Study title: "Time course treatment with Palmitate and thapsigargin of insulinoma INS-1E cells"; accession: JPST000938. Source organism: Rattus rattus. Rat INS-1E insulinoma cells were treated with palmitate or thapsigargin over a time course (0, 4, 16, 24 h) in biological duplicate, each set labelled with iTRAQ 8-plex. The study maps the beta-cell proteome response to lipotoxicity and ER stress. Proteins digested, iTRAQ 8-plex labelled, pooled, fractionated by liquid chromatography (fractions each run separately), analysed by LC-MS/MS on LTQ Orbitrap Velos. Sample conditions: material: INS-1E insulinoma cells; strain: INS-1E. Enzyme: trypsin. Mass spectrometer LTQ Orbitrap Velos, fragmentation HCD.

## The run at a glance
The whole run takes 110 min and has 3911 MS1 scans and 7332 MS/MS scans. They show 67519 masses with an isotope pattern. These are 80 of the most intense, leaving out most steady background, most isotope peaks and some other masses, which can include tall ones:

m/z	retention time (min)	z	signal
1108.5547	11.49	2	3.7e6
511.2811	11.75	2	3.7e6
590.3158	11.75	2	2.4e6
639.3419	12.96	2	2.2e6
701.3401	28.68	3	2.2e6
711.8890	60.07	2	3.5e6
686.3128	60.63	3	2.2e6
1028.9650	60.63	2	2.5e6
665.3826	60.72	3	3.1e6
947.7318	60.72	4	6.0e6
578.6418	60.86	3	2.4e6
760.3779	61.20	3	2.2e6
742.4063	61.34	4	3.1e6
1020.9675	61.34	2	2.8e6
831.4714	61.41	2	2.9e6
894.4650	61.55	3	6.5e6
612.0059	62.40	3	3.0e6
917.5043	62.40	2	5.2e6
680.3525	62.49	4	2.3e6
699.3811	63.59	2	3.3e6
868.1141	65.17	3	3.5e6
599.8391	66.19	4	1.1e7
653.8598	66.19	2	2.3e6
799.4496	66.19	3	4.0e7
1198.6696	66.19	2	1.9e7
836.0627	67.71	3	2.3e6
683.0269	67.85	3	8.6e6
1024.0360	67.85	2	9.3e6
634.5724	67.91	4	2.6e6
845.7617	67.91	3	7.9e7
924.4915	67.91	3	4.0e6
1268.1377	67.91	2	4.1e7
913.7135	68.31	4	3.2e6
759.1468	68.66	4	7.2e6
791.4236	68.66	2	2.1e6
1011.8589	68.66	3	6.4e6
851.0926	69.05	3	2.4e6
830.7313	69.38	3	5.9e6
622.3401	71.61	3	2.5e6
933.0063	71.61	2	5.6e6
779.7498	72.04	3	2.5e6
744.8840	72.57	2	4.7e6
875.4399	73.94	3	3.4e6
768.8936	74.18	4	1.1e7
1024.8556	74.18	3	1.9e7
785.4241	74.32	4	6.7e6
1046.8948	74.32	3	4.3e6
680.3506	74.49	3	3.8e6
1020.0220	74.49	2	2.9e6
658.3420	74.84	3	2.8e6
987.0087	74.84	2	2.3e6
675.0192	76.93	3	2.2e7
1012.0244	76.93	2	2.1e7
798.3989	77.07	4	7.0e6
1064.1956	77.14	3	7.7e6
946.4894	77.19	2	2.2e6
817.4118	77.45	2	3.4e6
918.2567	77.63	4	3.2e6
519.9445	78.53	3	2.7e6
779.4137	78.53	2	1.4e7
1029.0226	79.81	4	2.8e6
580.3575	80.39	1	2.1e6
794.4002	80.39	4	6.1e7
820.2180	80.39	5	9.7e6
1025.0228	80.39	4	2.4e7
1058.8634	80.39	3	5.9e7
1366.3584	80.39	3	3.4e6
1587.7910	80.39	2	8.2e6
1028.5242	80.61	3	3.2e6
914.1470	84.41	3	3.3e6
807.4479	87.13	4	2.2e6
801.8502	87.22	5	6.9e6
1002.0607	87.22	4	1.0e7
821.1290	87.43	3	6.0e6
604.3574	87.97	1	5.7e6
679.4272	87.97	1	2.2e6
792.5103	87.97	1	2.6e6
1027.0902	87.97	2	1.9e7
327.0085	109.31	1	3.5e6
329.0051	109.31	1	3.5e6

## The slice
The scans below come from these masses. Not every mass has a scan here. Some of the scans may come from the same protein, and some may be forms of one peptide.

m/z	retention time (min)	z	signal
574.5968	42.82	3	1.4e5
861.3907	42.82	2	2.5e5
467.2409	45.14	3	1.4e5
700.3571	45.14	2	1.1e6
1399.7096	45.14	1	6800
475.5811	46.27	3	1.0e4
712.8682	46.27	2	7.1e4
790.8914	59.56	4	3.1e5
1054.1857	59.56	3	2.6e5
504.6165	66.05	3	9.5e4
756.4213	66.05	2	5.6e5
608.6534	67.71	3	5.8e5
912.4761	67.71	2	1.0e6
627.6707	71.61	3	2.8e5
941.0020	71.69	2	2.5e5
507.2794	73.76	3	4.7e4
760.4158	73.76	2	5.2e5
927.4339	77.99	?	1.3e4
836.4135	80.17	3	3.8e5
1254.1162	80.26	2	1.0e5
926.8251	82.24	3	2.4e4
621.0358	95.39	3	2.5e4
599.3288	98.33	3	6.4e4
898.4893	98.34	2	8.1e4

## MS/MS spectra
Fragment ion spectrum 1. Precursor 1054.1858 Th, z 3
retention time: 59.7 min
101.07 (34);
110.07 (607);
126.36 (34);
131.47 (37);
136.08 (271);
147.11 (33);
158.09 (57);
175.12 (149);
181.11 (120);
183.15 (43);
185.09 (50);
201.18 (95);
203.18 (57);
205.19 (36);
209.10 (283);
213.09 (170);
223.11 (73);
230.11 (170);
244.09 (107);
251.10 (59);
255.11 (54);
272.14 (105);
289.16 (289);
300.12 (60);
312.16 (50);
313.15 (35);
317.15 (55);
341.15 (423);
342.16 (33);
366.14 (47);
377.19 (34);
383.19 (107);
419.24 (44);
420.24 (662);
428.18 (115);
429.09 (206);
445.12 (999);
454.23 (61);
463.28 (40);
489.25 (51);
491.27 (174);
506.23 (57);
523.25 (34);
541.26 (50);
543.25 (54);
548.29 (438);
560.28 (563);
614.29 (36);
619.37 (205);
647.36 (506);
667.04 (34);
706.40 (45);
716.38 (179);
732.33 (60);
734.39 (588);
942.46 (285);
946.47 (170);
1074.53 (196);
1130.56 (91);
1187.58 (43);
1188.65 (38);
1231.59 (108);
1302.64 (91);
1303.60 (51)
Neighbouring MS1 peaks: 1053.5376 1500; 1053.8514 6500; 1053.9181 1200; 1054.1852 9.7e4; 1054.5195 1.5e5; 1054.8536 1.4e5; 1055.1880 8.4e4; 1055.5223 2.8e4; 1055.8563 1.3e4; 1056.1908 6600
Ions assigned: {"175.12": "y1", "289.16": "y2", "489.25": "y4", "560.28": "y5", "732.33": "y7", "942.46": "y9", "1130.56": "y11", "1231.59": "y12", "1302.64": "y13", "420.24": "b1", "491.27": "b2", "548.29": "b3", "647.36": "b4", "734.39": "b5", "946.47": "b7", "1074.53": "b8", "158.09": "y1-17", "272.14": "y2-17", "543.25": "y5-17", "716.38": "b5-18", "463.28": "a2", "619.37": "a4", "706.40": "a5", "181.11": "internal AH-28", "185.09": "internal SP", "209.10": "internal AH", "213.09": "internal PD", "223.11": "internal SY-28", "244.09": "internal DQ", "251.10": "internal SY", "300.12": "internal SPD", "341.15": "internal PDQ", "383.19": "internal PLGD", "428.18": "internal SPDQ", "454.23": "internal PDQI", "541.26": "internal PDQIS", "101.07": "immonium Q", "110.07": "immonium H", "136.08": "immonium Y"}
Likeliest peptide: (itraq8)-DAGVSPDQISYVNAHATSTPLGDAAENR
Posterior probability: 0.99
Runners-up: none in contention
Protein: 3-oxoacyl-[acyl-carrier-protein] synthase, mitochondrial (Oxsm, G3V6R7, Rattus norvegicus)

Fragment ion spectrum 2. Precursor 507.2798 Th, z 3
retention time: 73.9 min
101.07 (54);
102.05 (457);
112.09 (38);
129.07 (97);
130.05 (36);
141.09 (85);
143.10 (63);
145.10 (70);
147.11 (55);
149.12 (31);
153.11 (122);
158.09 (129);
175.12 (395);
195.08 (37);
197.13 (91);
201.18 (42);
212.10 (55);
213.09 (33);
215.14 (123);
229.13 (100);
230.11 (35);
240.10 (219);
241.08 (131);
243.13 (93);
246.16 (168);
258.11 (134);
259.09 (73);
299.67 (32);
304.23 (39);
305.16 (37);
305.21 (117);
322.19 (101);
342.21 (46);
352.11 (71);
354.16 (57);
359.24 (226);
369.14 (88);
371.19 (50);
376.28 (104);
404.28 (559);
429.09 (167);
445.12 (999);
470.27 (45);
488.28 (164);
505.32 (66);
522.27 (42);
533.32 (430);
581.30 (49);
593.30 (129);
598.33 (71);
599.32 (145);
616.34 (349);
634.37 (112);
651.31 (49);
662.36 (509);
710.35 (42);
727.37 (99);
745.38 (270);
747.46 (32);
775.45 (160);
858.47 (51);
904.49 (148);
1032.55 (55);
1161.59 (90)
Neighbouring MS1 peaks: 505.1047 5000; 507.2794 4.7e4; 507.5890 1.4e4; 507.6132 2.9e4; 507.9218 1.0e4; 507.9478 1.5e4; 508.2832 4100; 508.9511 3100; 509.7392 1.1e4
Ions assigned: {"175.12": "y1", "246.16": "y2", "359.24": "y3", "488.28": "y4", "616.34": "y5", "745.38": "y6", "858.47": "y7", "404.28": "b1", "533.32": "b2", "662.36": "b3", "775.45": "b4", "904.49": "b5", "1032.55": "b6", "1161.59": "b7", "158.09": "y1-17", "229.13": "y2-17", "342.21": "y3-17", "470.27": "y4-18", "598.33": "y5-18", "599.32": "y5-17", "299.67": "y5-18(2+)", "727.37": "y6-18", "376.28": "a1", "505.32": "a2", "634.37": "a3", "747.46": "a4", "215.14": "internal EL-28", "230.11": "internal EQ-28", "240.10": "internal EQ-18", "241.08": "internal EE-18", "243.13": "internal EL", "258.11": "internal EQ", "259.09": "internal EE", "371.19": "internal LEQ", "101.07": "immonium Q", "102.05": "immonium E", "112.09": "immonium R-17", "305.21": "tag ion"}
Likeliest peptide: (itraq8)-VEELEQELAR
Posterior probability: 0.99
Runners-up: none in contention
Protein: Ubiquitin-like modifier-activating enzyme 5 (Uba5, Q5M7A4, Rattus norvegicus)

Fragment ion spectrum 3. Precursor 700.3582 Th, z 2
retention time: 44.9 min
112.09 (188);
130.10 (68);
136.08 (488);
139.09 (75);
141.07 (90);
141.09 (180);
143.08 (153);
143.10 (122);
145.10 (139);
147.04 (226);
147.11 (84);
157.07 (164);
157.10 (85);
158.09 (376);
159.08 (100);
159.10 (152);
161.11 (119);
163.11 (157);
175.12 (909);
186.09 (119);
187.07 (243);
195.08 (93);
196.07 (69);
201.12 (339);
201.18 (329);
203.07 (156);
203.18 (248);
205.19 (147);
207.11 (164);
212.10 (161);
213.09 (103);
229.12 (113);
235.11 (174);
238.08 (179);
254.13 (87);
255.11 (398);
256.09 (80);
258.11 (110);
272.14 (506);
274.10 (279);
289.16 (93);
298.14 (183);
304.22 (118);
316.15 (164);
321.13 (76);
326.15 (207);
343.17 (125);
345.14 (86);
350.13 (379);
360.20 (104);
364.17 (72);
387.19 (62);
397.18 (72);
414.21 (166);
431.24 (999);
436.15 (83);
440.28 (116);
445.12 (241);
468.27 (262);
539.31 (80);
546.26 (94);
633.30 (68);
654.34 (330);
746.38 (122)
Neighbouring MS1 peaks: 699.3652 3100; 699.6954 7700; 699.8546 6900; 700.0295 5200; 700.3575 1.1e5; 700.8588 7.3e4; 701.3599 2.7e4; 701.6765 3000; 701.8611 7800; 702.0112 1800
Ions assigned: {"175.12": "y1", "289.16": "y2", "360.20": "y3", "431.24": "y4", "546.26": "y5", "633.30": "y6", "746.38": "y7", "468.27": "b1", "539.31": "b2", "654.34": "b3", "158.09": "y1-17", "272.14": "y2-17", "343.17": "y3-17", "414.21": "y4-17", "440.28": "a1", "256.09": "internal SDA-18", "258.11": "internal DAA", "274.10": "internal SDA", "298.14": "internal DLS-18", "316.15": "internal DLS", "345.14": "internal SDAA", "387.19": "internal ADLS", "112.09": "immonium R-17", "136.08": "immonium Y"}
Likeliest peptide: (itraq8)-YADLSDAANR
Posterior probability: 0.99
Runners-up: none in contention
Protein: Peripherin (Prph, P21807, Rattus norvegicus)

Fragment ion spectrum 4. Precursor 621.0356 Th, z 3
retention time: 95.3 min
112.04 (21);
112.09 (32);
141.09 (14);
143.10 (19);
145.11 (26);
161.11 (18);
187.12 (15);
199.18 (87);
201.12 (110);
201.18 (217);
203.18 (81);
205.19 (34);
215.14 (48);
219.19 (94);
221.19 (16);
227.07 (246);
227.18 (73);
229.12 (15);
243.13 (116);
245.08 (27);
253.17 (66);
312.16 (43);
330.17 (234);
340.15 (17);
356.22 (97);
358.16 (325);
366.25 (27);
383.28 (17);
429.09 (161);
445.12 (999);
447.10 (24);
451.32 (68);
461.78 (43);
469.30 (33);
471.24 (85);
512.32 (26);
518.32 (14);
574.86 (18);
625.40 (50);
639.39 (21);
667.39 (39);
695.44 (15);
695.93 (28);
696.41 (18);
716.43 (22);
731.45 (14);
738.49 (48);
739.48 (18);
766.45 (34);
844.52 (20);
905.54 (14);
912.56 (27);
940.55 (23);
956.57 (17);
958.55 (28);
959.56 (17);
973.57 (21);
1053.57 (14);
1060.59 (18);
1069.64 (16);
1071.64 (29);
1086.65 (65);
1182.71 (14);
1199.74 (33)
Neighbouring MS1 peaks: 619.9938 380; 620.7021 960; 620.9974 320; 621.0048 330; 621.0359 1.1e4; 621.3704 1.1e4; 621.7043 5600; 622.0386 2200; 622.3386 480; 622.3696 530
Ions assigned: {"451.32": "y1", "667.39": "y3", "766.45": "y4", "461.78": "y5(2+)", "518.32": "y6(2+)", "574.86": "y7(2+)", "639.39": "y8(2+)", "695.93": "y9(2+)", "245.08": "b2", "358.16": "b3", "471.24": "b4", "905.54": "y5-17", "227.07": "b2-18", "340.15": "b3-18", "330.17": "a3", "356.22": "internal LLE", "383.28": "internal LLR", "469.30": "internal ILLE", "512.32": "internal ELLR", "112.09": "immonium R-17"}
Likeliest peptide: (ac)-SDILLELLRVSEK(itraq8)
Posterior probability: 0.99
Runners-up: none in contention
Protein: inositol-1,4-bisphosphate 1-phosphatase (Inpp1, A0ABK0LV86, Rattus norvegicus)

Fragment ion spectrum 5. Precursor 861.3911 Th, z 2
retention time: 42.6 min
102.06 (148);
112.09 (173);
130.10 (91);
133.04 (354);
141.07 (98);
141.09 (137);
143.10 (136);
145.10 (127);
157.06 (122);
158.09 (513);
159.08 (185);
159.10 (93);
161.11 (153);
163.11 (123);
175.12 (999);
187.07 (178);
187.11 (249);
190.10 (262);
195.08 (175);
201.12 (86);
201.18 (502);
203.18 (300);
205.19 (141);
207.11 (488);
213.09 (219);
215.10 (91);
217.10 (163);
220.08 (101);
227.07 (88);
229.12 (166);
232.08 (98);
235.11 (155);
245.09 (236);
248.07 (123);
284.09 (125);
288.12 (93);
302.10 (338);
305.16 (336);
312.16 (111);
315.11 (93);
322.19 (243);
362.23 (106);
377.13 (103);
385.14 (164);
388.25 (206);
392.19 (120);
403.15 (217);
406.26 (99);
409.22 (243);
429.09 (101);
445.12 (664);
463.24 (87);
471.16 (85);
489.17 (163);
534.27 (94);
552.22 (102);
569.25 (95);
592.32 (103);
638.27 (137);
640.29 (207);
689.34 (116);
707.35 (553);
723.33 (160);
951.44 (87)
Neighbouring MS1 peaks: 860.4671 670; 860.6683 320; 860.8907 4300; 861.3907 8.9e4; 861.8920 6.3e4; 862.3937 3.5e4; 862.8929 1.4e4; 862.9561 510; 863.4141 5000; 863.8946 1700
Ions assigned: {"175.12": "y1", "322.19": "y2", "409.22": "y3", "569.25": "y4", "640.29": "y5", "406.26": "b1", "592.32": "b3", "707.35": "b4", "158.09": "y1-17", "305.16": "y2-17", "392.19": "y3-17", "552.22": "y4-17", "723.33": "y6-64", "951.44": "y8-64", "689.34": "b4-18", "284.09": "internal GED-18", "302.10": "internal GED", "102.06": "immonium E", "112.09": "immonium R-17", "133.04": "immonium C(cam)"}
Likeliest peptide: (itraq8)-TGEDVEM(ox)AC(cam)SFR
Posterior probability: 0.99
Runners-up: none in contention
Protein: Ig-like domain-containing protein (A0ABK0LXE8, Rattus norvegicus)

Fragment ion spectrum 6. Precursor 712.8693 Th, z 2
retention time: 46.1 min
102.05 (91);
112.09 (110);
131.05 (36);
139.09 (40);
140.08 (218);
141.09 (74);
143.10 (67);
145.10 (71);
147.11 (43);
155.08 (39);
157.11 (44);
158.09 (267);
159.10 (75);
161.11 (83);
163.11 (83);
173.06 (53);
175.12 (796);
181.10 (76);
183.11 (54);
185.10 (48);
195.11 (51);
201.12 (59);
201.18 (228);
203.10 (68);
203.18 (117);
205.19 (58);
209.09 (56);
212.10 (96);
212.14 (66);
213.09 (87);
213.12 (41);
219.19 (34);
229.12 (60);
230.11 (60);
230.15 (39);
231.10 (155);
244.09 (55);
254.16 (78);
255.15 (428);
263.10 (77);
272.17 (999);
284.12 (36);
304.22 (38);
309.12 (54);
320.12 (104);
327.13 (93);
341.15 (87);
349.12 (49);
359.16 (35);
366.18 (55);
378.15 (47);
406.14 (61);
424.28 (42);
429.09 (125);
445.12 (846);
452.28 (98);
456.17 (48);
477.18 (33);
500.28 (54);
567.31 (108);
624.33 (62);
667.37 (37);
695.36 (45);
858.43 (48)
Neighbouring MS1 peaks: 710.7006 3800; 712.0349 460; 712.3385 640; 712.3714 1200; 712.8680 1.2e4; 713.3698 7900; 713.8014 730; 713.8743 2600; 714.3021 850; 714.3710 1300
Ions assigned: {"175.12": "y1", "272.17": "y2", "500.28": "y4", "858.43": "y8", "452.28": "b1", "567.31": "b2", "624.33": "b3", "695.36": "b4", "157.11": "y1-18", "158.09": "y1-17", "254.16": "y2-18", "255.15": "y2-17", "424.28": "a1", "667.37": "a4", "212.10": "internal GAT-18", "230.11": "internal GAT", "244.09": "internal DGA", "359.16": "internal GATE", "102.05": "immonium E", "112.09": "immonium R-17"}
Likeliest peptide: (itraq8)-FDGATEVEPR
Posterior probability: 0.99
Runners-up: none in contention
Protein: Protein Wnt-4 (Wnt4, Q9QXQ5, Rattus norvegicus)

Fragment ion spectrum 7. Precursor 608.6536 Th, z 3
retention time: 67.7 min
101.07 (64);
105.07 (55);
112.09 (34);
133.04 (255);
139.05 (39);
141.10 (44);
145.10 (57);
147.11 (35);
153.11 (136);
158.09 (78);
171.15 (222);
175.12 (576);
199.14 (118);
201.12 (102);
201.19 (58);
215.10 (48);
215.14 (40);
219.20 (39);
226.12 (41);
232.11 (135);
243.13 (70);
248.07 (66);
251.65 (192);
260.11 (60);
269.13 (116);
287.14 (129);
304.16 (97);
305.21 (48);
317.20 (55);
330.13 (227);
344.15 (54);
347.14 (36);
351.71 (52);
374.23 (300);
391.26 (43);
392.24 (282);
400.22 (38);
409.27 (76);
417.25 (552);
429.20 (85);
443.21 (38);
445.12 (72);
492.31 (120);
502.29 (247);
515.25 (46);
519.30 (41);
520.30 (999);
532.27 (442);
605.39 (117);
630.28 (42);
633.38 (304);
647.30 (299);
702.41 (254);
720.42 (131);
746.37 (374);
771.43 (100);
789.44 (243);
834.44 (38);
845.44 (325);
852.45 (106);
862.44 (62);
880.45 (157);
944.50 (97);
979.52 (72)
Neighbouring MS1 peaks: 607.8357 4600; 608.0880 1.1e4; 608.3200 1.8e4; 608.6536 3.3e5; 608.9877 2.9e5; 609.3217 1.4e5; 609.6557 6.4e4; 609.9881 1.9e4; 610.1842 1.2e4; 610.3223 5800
Ions assigned: {"175.12": "y1", "304.16": "y2", "417.25": "y3", "532.27": "y4", "647.30": "y5", "746.37": "y6", "845.44": "y7", "944.50": "y8", "392.24": "b1", "520.30": "b2", "633.38": "b3", "720.42": "b4", "880.45": "b5", "979.52": "b6", "158.09": "y1-17", "287.14": "y2-17", "400.22": "y3-17", "515.25": "y4-17", "630.28": "y5-17", "502.29": "b2-18", "702.41": "b4-18", "862.44": "b5-18", "492.31": "a2", "605.39": "a3", "852.45": "a5", "171.15": "internal VV-28", "199.14": "internal VV", "201.12": "internal LS", "215.10": "internal VD", "215.14": "internal IE-28", "232.11": "internal C(cam)V-28", "243.13": "internal IE", "248.07": "internal SC(cam)", "260.11": "internal C(cam)V", "330.13": "internal VDD", "344.15": "internal DDI", "347.14": "internal SC(cam)V", "429.20": "internal VVDD", "443.21": "internal VDDI", "101.07": "immonium Q", "112.09": "immonium R-17", "133.04": "immonium C(cam)", "305.21": "tag ion"}
Likeliest peptide: (itraq8)-SQLSC(cam)VVVDDIER
Posterior probability: 0.99
Runners-up: none in contention
Protein: Vesicle-fusing ATPase (Nsf, Q9QUL6, Rattus norvegicus)

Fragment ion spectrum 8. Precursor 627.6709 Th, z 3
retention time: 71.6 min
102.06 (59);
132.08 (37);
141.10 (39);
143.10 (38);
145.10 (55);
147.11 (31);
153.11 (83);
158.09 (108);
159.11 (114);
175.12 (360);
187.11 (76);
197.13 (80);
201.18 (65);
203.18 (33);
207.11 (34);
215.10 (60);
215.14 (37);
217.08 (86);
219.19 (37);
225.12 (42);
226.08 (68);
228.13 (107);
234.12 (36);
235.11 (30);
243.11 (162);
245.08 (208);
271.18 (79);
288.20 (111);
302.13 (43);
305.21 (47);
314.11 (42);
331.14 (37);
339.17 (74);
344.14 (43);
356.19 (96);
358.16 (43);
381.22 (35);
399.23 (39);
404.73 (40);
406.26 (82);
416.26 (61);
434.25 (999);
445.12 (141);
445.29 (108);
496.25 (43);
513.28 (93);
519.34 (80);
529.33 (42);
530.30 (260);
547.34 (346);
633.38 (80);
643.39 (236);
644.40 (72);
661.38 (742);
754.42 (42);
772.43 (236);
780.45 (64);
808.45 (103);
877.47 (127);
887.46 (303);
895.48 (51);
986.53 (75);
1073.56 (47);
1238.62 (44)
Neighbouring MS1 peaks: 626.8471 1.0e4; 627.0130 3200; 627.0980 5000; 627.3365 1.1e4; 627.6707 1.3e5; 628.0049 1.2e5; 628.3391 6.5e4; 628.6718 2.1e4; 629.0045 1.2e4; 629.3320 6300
Ions assigned: {"175.12": "y1", "288.20": "y2", "416.26": "y3", "530.30": "y4", "643.39": "y5", "772.43": "y6", "887.46": "y7", "986.53": "y8", "1073.56": "y9", "434.25": "b1", "547.34": "b2", "661.38": "b3", "808.45": "b4", "895.48": "b5", "1238.62": "b8", "158.09": "y1-17", "271.18": "y2-17", "399.23": "y3-17", "513.28": "y4-17", "754.42": "y6-18", "529.33": "b2-18", "877.47": "b5-18", "406.26": "a1", "519.34": "a2", "633.38": "a3", "780.45": "a4", "159.11": "internal SV-28", "187.11": "internal SV", "207.11": "internal FS-28", "215.10": "internal VD", "217.08": "internal DE-28", "228.13": "internal LN", "235.11": "internal FS", "243.11": "internal NQ", "245.08": "internal DE", "302.13": "internal SVD", "344.14": "internal VDE", "356.19": "internal INQ", "358.16": "internal DEI", "102.06": "immonium E", "305.21": "tag ion", "644.40": "y5+i"}
Likeliest peptide: (itraq8)-ELNFSVDEINQIR
Posterior probability: 0.99
Runners-up: none in contention
Protein: Ankyrin-3 (Ank3, O70511, Rattus norvegicus)

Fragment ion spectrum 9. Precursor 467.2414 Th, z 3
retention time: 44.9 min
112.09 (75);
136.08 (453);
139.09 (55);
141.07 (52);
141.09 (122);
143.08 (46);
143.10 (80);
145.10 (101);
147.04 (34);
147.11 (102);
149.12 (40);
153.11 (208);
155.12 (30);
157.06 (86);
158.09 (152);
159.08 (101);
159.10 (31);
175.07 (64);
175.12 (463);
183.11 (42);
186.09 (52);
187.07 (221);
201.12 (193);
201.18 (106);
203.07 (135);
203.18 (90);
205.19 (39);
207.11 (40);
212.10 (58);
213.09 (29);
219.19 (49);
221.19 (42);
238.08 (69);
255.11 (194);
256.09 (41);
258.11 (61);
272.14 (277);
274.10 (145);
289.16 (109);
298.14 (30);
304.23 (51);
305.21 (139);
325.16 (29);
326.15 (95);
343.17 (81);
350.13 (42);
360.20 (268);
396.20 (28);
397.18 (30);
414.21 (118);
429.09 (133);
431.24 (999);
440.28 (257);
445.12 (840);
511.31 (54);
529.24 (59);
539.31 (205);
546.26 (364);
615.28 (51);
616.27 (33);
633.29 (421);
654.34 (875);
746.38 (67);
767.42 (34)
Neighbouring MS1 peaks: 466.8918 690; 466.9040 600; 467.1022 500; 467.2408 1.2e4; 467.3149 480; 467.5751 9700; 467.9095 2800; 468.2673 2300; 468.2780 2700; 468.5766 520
Same neutral mass as scan 3, in a different charge state and at about the same time. The peaks in common include that scan's b3, y1, y2, y3, y4, y5, y6 and y7.
Ions assigned: {"175.12": "y1", "289.16": "y2", "360.20": "y3", "431.24": "y4", "546.26": "y5", "633.29": "y6", "746.38": "y7", "539.31": "b2", "654.34": "b3", "767.42": "b4", "158.09": "y1-17", "272.14": "y2-17", "343.17": "y3-17", "414.21": "y4-17", "529.24": "y5-17", "615.28": "y6-18", "440.28": "a1", "511.31": "a2", "143.08": "internal AA", "159.08": "internal AD-28", "175.07": "internal SD-28", "183.11": "internal LS-18", "186.09": "internal AN", "187.07": "internal AD", "201.12": "internal LS", "203.07": "internal SD", "256.09": "internal SDA-18", "258.11": "internal DAA", "274.10": "internal SDA", "112.09": "immonium R-17", "136.08": "immonium Y", "305.21": "tag ion", "616.27": "y6-18+i"}
Likeliest peptide: (itraq8)-YADLSDAANR
Posterior probability: 0.99
Runners-up: none in contention
Protein: Peripherin (Prph, P21807, Rattus norvegicus)

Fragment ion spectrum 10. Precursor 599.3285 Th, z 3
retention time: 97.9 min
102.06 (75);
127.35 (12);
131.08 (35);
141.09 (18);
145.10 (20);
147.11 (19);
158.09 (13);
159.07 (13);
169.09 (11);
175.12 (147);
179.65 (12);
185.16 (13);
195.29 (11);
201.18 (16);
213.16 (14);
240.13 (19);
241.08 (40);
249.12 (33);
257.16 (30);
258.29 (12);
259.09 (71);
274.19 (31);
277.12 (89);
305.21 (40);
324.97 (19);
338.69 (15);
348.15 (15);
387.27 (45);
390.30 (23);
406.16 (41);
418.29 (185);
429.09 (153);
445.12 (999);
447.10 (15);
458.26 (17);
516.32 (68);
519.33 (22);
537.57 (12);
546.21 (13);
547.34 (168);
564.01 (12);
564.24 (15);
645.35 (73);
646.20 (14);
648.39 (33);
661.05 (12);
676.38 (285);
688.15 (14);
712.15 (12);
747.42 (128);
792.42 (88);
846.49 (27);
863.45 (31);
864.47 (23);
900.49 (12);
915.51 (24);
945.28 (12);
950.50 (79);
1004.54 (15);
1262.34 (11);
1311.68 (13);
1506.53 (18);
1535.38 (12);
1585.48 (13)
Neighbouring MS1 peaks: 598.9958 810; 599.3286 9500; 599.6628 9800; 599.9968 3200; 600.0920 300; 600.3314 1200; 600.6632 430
Ions assigned: {"175.12": "y1", "274.19": "y2", "387.27": "y3", "516.32": "y4", "645.35": "y5", "792.42": "y6", "863.45": "y7", "950.50": "y8", "418.29": "b1", "547.34": "b2", "676.38": "b3", "747.42": "b4", "846.49": "b5", "1004.54": "b7", "158.09": "y1-17", "257.16": "y2-17", "915.51": "b6-18", "390.30": "a1", "519.33": "a2", "648.39": "a3", "131.08": "internal SA-28", "159.07": "internal SA", "185.16": "internal LV-28", "213.16": "internal LV", "241.08": "internal EE-18", "249.12": "internal FE-28", "259.09": "internal EE", "277.12": "internal FE", "348.15": "internal AFE", "406.16": "internal FEE", "102.06": "immonium E", "305.21": "tag ion", "864.47": "y7+i"}
Likeliest peptide: (itraq8)-IEEAVSAFEELVR
Posterior probability: 0.99
Runners-up: none in contention
Protein: Aspartate-beta-hydroxylase (Asph, A0ABK0M848, Rattus norvegicus)

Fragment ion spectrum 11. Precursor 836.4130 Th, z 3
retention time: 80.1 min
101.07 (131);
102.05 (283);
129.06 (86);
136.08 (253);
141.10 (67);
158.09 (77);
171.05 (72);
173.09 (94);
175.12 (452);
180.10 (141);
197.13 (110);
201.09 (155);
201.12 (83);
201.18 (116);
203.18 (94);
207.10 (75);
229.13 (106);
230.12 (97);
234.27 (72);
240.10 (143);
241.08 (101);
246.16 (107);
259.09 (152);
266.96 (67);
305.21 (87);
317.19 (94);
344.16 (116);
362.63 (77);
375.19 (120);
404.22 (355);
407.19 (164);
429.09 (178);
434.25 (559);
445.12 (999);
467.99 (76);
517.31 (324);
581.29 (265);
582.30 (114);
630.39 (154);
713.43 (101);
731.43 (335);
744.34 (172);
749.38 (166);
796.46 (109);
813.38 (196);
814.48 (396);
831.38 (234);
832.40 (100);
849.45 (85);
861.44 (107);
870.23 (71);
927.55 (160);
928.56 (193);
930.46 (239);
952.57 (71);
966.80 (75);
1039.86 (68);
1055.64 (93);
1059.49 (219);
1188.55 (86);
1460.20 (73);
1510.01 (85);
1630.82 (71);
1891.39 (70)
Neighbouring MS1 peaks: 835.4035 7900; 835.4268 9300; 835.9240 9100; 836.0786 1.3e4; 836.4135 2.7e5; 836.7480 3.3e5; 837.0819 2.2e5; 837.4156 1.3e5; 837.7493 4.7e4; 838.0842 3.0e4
Ions assigned: {"175.12": "y1", "246.16": "y2", "317.19": "y3", "404.22": "y4", "517.31": "y5", "630.39": "y6", "731.43": "y7", "434.25": "b1", "581.29": "b2", "744.34": "b3", "831.38": "b4", "930.46": "b5", "1059.49": "b6", "1188.55": "b7", "158.09": "y1-17", "229.13": "y2-17", "713.43": "y7-18", "814.48": "y8-64", "861.44": "y8-17", "927.55": "y9-64", "813.38": "b4-18", "173.09": "internal EA-28", "201.09": "internal EA", "201.12": "internal IS", "230.12": "internal SAA", "241.08": "internal EE-18", "259.09": "internal EE", "101.07": "immonium Q", "102.05": "immonium E", "136.08": "immonium Y", "305.21": "tag ion"}
Likeliest peptide: (itraq8)-EM(ox)YSVEEAEQLM(ox)TLISAAR
Posterior probability: 0.99
Runners-up: none in contention
Protein: Protein O-GlcNAcase (Oga, Q8VIJ5, Rattus norvegicus)

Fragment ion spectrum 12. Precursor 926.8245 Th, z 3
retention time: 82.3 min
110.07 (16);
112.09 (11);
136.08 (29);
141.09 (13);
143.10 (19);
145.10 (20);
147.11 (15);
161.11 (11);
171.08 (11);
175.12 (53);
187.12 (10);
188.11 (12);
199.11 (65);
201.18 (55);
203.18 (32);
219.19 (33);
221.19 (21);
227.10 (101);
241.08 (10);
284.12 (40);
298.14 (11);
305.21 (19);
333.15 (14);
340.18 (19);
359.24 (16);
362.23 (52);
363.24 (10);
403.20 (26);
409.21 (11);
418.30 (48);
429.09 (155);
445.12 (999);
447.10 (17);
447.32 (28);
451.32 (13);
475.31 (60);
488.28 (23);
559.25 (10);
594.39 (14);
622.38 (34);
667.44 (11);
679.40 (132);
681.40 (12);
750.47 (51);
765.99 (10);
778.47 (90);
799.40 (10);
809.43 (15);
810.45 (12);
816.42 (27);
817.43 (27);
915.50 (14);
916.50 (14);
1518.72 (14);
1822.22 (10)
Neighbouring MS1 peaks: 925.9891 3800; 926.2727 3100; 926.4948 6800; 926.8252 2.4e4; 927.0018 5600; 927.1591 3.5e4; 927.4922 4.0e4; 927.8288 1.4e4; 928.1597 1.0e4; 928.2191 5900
Ions assigned: {"175.12": "y1", "359.24": "y3", "488.28": "y4", "816.42": "y7", "915.50": "y8", "362.23": "b1", "475.31": "b2", "622.38": "b3", "679.40": "b4", "778.47": "b5", "799.40": "y7-17", "447.32": "a2", "594.39": "a3", "750.47": "a5", "284.12": "internal PEG", "333.15": "internal GFQ", "340.18": "internal PEL", "559.25": "internal PEGFQ", "112.09": "immonium R-17", "305.21": "tag ion", "363.24": "b1+i", "817.43": "y7+i", "916.50": "y8+i"}
Likeliest peptide: (itraq8)-GLFGVPELSTPEGFQVAQEEALR
Posterior probability: 0.90
Runners-up: none in contention
Protein: Mitochondrial intermediate peptidase (Mipep, Q01992, Rattus norvegicus)

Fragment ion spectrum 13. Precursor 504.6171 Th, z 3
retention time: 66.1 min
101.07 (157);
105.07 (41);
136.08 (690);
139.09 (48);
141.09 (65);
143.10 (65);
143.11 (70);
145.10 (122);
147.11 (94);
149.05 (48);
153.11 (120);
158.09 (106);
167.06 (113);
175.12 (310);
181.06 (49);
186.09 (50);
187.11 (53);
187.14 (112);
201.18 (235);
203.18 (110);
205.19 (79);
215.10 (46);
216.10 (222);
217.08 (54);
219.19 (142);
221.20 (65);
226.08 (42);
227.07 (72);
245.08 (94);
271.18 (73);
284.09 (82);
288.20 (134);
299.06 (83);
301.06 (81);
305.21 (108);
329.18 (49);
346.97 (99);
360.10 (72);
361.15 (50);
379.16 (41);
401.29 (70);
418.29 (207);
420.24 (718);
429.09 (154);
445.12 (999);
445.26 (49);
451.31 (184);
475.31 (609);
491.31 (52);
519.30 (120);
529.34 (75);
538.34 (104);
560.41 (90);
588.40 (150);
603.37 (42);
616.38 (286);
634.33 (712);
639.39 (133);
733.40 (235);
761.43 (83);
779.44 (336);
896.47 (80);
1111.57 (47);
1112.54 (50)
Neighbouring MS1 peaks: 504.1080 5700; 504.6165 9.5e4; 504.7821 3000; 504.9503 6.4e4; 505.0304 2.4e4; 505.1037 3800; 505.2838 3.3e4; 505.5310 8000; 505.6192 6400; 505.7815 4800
Ions assigned: {"175.12": "y1", "288.20": "y2", "401.29": "y3", "529.34": "y4", "616.38": "y5", "779.44": "y6", "420.24": "b1", "519.30": "b2", "634.33": "b3", "733.40": "b4", "896.47": "b5", "1111.57": "b7", "158.09": "y1-17", "271.18": "y2-17", "761.43": "y6-18", "491.31": "a2", "187.11": "internal VD-28", "215.10": "internal VD", "216.10": "internal SQ", "329.18": "internal SQI", "361.15": "internal YSQ-18", "379.16": "internal YSQ", "101.07": "immonium Q", "136.08": "immonium Y", "305.21": "tag ion"}
Likeliest peptide: (itraq8)-DVDVYSQILR
Posterior probability: 0.99
Runners-up: none in contention
Protein: Nuclear pore complex protein Nup85 (Nup85, Q4QQS8, Rattus norvegicus)

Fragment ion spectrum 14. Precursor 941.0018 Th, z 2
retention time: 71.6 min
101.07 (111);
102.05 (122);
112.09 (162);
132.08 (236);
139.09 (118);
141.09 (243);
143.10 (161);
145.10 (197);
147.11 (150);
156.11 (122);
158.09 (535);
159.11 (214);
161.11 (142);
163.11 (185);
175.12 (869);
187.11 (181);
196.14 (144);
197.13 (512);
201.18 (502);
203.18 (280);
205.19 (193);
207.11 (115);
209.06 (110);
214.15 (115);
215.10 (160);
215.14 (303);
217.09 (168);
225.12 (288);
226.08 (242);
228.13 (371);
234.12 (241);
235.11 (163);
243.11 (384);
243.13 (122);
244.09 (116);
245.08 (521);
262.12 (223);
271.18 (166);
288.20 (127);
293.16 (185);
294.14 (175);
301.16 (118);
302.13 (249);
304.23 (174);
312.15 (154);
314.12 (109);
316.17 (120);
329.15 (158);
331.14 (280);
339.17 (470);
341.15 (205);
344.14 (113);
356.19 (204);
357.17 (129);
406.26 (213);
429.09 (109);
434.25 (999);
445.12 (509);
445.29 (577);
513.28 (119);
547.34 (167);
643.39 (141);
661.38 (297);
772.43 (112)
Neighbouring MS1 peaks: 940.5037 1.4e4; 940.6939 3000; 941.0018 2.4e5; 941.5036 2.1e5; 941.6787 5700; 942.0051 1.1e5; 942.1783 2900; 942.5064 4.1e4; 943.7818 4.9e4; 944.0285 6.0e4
The same neutral mass as scan 8, at another charge and at about the same time. Recurring here: scan 8's b1, b2, b3, y1, y2, y5 and y6.
Ions assigned: {"175.12": "y1", "288.20": "y2", "643.39": "y5", "772.43": "y6", "434.25": "b1", "547.34": "b2", "661.38": "b3", "158.09": "y1-17", "271.18": "y2-17", "513.28": "y4-17", "406.26": "a1", "302.13": "internal SVD", "339.17": "internal EIN-18", "344.14": "internal VDE", "356.19": "internal INQ", "357.17": "internal EIN", "101.07": "immonium Q", "102.05": "immonium E", "112.09": "immonium R-17"}
Likeliest peptide: (itraq8)-ELNFSVDEINQIR
Posterior probability: 0.99
Runners-up: none in contention
Protein: Ankyrin-3 (Ank3, O70511, Rattus norvegicus)

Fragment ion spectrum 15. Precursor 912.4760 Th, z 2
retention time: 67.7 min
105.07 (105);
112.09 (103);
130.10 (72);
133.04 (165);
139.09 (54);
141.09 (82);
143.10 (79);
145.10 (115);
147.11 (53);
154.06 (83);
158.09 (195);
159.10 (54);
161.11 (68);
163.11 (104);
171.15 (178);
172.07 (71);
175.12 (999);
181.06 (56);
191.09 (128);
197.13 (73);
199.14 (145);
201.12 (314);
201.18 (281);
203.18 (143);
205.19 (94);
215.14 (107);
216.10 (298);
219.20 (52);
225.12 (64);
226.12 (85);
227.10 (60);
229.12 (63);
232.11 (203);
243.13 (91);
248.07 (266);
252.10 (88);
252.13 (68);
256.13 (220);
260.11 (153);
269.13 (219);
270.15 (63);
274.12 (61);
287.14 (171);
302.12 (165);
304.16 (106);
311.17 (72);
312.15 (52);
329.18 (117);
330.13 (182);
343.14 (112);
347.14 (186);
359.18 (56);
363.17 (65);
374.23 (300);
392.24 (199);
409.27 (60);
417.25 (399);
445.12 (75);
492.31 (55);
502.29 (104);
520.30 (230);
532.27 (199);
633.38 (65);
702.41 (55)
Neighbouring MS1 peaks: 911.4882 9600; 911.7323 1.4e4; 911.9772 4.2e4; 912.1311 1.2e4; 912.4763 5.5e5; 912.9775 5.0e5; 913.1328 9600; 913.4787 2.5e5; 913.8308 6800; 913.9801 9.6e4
The same neutral mass as scan 7, at another charge and at about the same time. Recurring here: scan 7's b1, b2, b3, y1, y2, y3 and y4.
Ions assigned: {"175.12": "y1", "304.16": "y2", "417.25": "y3", "532.27": "y4", "392.24": "b1", "520.30": "b2", "633.38": "b3", "158.09": "y1-17", "287.14": "y2-17", "502.29": "b2-18", "702.41": "b4-18", "492.31": "a2", "311.17": "internal QLS-18", "329.18": "internal QLS", "330.13": "internal VDD", "347.14": "internal SC(cam)V", "359.18": "internal C(cam)VV", "112.09": "immonium R-17", "133.04": "immonium C(cam)"}
Likeliest peptide: (itraq8)-SQLSC(cam)VVVDDIER
Posterior probability: 0.99
Runners-up: none in contention
Protein: Vesicle-fusing ATPase (Nsf, Q9QUL6, Rattus norvegicus)

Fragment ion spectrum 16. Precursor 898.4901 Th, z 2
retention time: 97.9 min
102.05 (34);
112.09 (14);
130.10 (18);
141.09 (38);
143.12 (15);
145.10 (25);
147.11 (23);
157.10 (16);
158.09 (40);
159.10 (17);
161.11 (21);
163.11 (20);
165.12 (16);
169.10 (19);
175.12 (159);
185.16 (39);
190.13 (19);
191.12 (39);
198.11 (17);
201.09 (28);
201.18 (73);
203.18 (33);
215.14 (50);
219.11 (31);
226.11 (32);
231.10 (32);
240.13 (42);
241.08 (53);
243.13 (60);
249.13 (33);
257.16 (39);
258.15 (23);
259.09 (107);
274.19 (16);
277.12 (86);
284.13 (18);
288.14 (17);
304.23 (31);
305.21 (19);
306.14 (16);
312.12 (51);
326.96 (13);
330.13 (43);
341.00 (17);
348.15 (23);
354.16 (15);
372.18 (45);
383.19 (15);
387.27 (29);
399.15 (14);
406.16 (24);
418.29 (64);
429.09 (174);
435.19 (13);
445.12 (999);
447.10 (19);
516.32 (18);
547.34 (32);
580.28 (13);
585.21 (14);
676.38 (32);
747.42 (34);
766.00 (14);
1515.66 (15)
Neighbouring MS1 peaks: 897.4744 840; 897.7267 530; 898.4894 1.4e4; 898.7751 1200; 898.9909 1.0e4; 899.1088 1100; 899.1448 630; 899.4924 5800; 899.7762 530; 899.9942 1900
The same neutral mass as scan 10, at another charge and at about the same time. Shared peaks include that scan's b1, b2, b3, b4, y1, y2, y3 and y4.
Ions assigned: {"175.12": "y1", "274.19": "y2", "387.27": "y3", "516.32": "y4", "418.29": "b1", "547.34": "b2", "676.38": "b3", "747.42": "b4", "158.09": "y1-17", "257.16": "y2-17", "102.05": "immonium E", "112.09": "immonium R-17", "305.21": "tag ion"}
Likeliest peptide: (itraq8)-IEEAVSAFEELVR
Posterior probability: 0.90
Runners-up: none in contention
Protein: Aspartate-beta-hydroxylase (Asph, A0ABK0M848, Rattus norvegicus)

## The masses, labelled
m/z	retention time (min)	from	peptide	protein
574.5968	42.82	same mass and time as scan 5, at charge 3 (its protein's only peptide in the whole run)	(itraq8)-TGEDVEM(ox)AC(cam)SFR	Ig-like domain-containing protein (A0ABK0LXE8) (rests on one peptide)
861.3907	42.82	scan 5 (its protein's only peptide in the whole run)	(itraq8)-TGEDVEM(ox)AC(cam)SFR	Ig-like domain-containing protein (A0ABK0LXE8) (rests on one peptide)
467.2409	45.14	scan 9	(itraq8)-YADLSDAANR	Prph
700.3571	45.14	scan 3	(itraq8)-YADLSDAANR	Prph
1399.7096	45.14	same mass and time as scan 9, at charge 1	(itraq8)-YADLSDAANR	Prph
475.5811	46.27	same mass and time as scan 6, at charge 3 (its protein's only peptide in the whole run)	(itraq8)-FDGATEVEPR	Wnt4 (rests on one peptide)
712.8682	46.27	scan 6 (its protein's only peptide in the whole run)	(itraq8)-FDGATEVEPR	Wnt4 (rests on one peptide)
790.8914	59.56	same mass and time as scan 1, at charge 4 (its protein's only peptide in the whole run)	(itraq8)-DAGVSPDQISYVNAHATSTPLGDAAENR	Oxsm (rests on one peptide)
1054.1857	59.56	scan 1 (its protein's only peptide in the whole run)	(itraq8)-DAGVSPDQISYVNAHATSTPLGDAAENR	Oxsm (rests on one peptide)
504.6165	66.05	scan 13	(itraq8)-DVDVYSQILR	Nup85
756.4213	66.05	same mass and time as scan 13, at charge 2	(itraq8)-DVDVYSQILR	Nup85
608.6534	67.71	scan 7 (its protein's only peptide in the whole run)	(itraq8)-SQLSC(cam)VVVDDIER	Nsf (rests on one peptide)
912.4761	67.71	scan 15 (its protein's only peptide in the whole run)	(itraq8)-SQLSC(cam)VVVDDIER	Nsf (rests on one peptide)
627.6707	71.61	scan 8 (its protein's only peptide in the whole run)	(itraq8)-ELNFSVDEINQIR	Ank3 (rests on one peptide)
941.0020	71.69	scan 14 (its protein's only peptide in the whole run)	(itraq8)-ELNFSVDEINQIR	Ank3 (rests on one peptide)
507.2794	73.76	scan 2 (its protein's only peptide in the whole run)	(itraq8)-VEELEQELAR	Uba5 (rests on one peptide)
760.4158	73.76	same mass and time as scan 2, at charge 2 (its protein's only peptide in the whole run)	(itraq8)-VEELEQELAR	Uba5 (rests on one peptide)
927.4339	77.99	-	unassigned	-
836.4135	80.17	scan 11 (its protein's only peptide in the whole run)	(itraq8)-EM(ox)YSVEEAEQLM(ox)TLISAAR	Oga (rests on one peptide)
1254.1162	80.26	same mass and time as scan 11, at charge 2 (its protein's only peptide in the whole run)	(itraq8)-EM(ox)YSVEEAEQLM(ox)TLISAAR	Oga (rests on one peptide)
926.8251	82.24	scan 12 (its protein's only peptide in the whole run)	(itraq8)-GLFGVPELSTPEGFQVAQEEALR	Mipep (rests on one peptide)
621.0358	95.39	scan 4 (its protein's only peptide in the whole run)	(ac)-SDILLELLRVSEK(itraq8)	Inpp1 (rests on one peptide)
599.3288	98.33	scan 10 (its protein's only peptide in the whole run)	(itraq8)-IEEAVSAFEELVR	Asph (rests on one peptide)
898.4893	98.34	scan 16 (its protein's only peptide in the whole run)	(itraq8)-IEEAVSAFEELVR	Asph (rests on one peptide)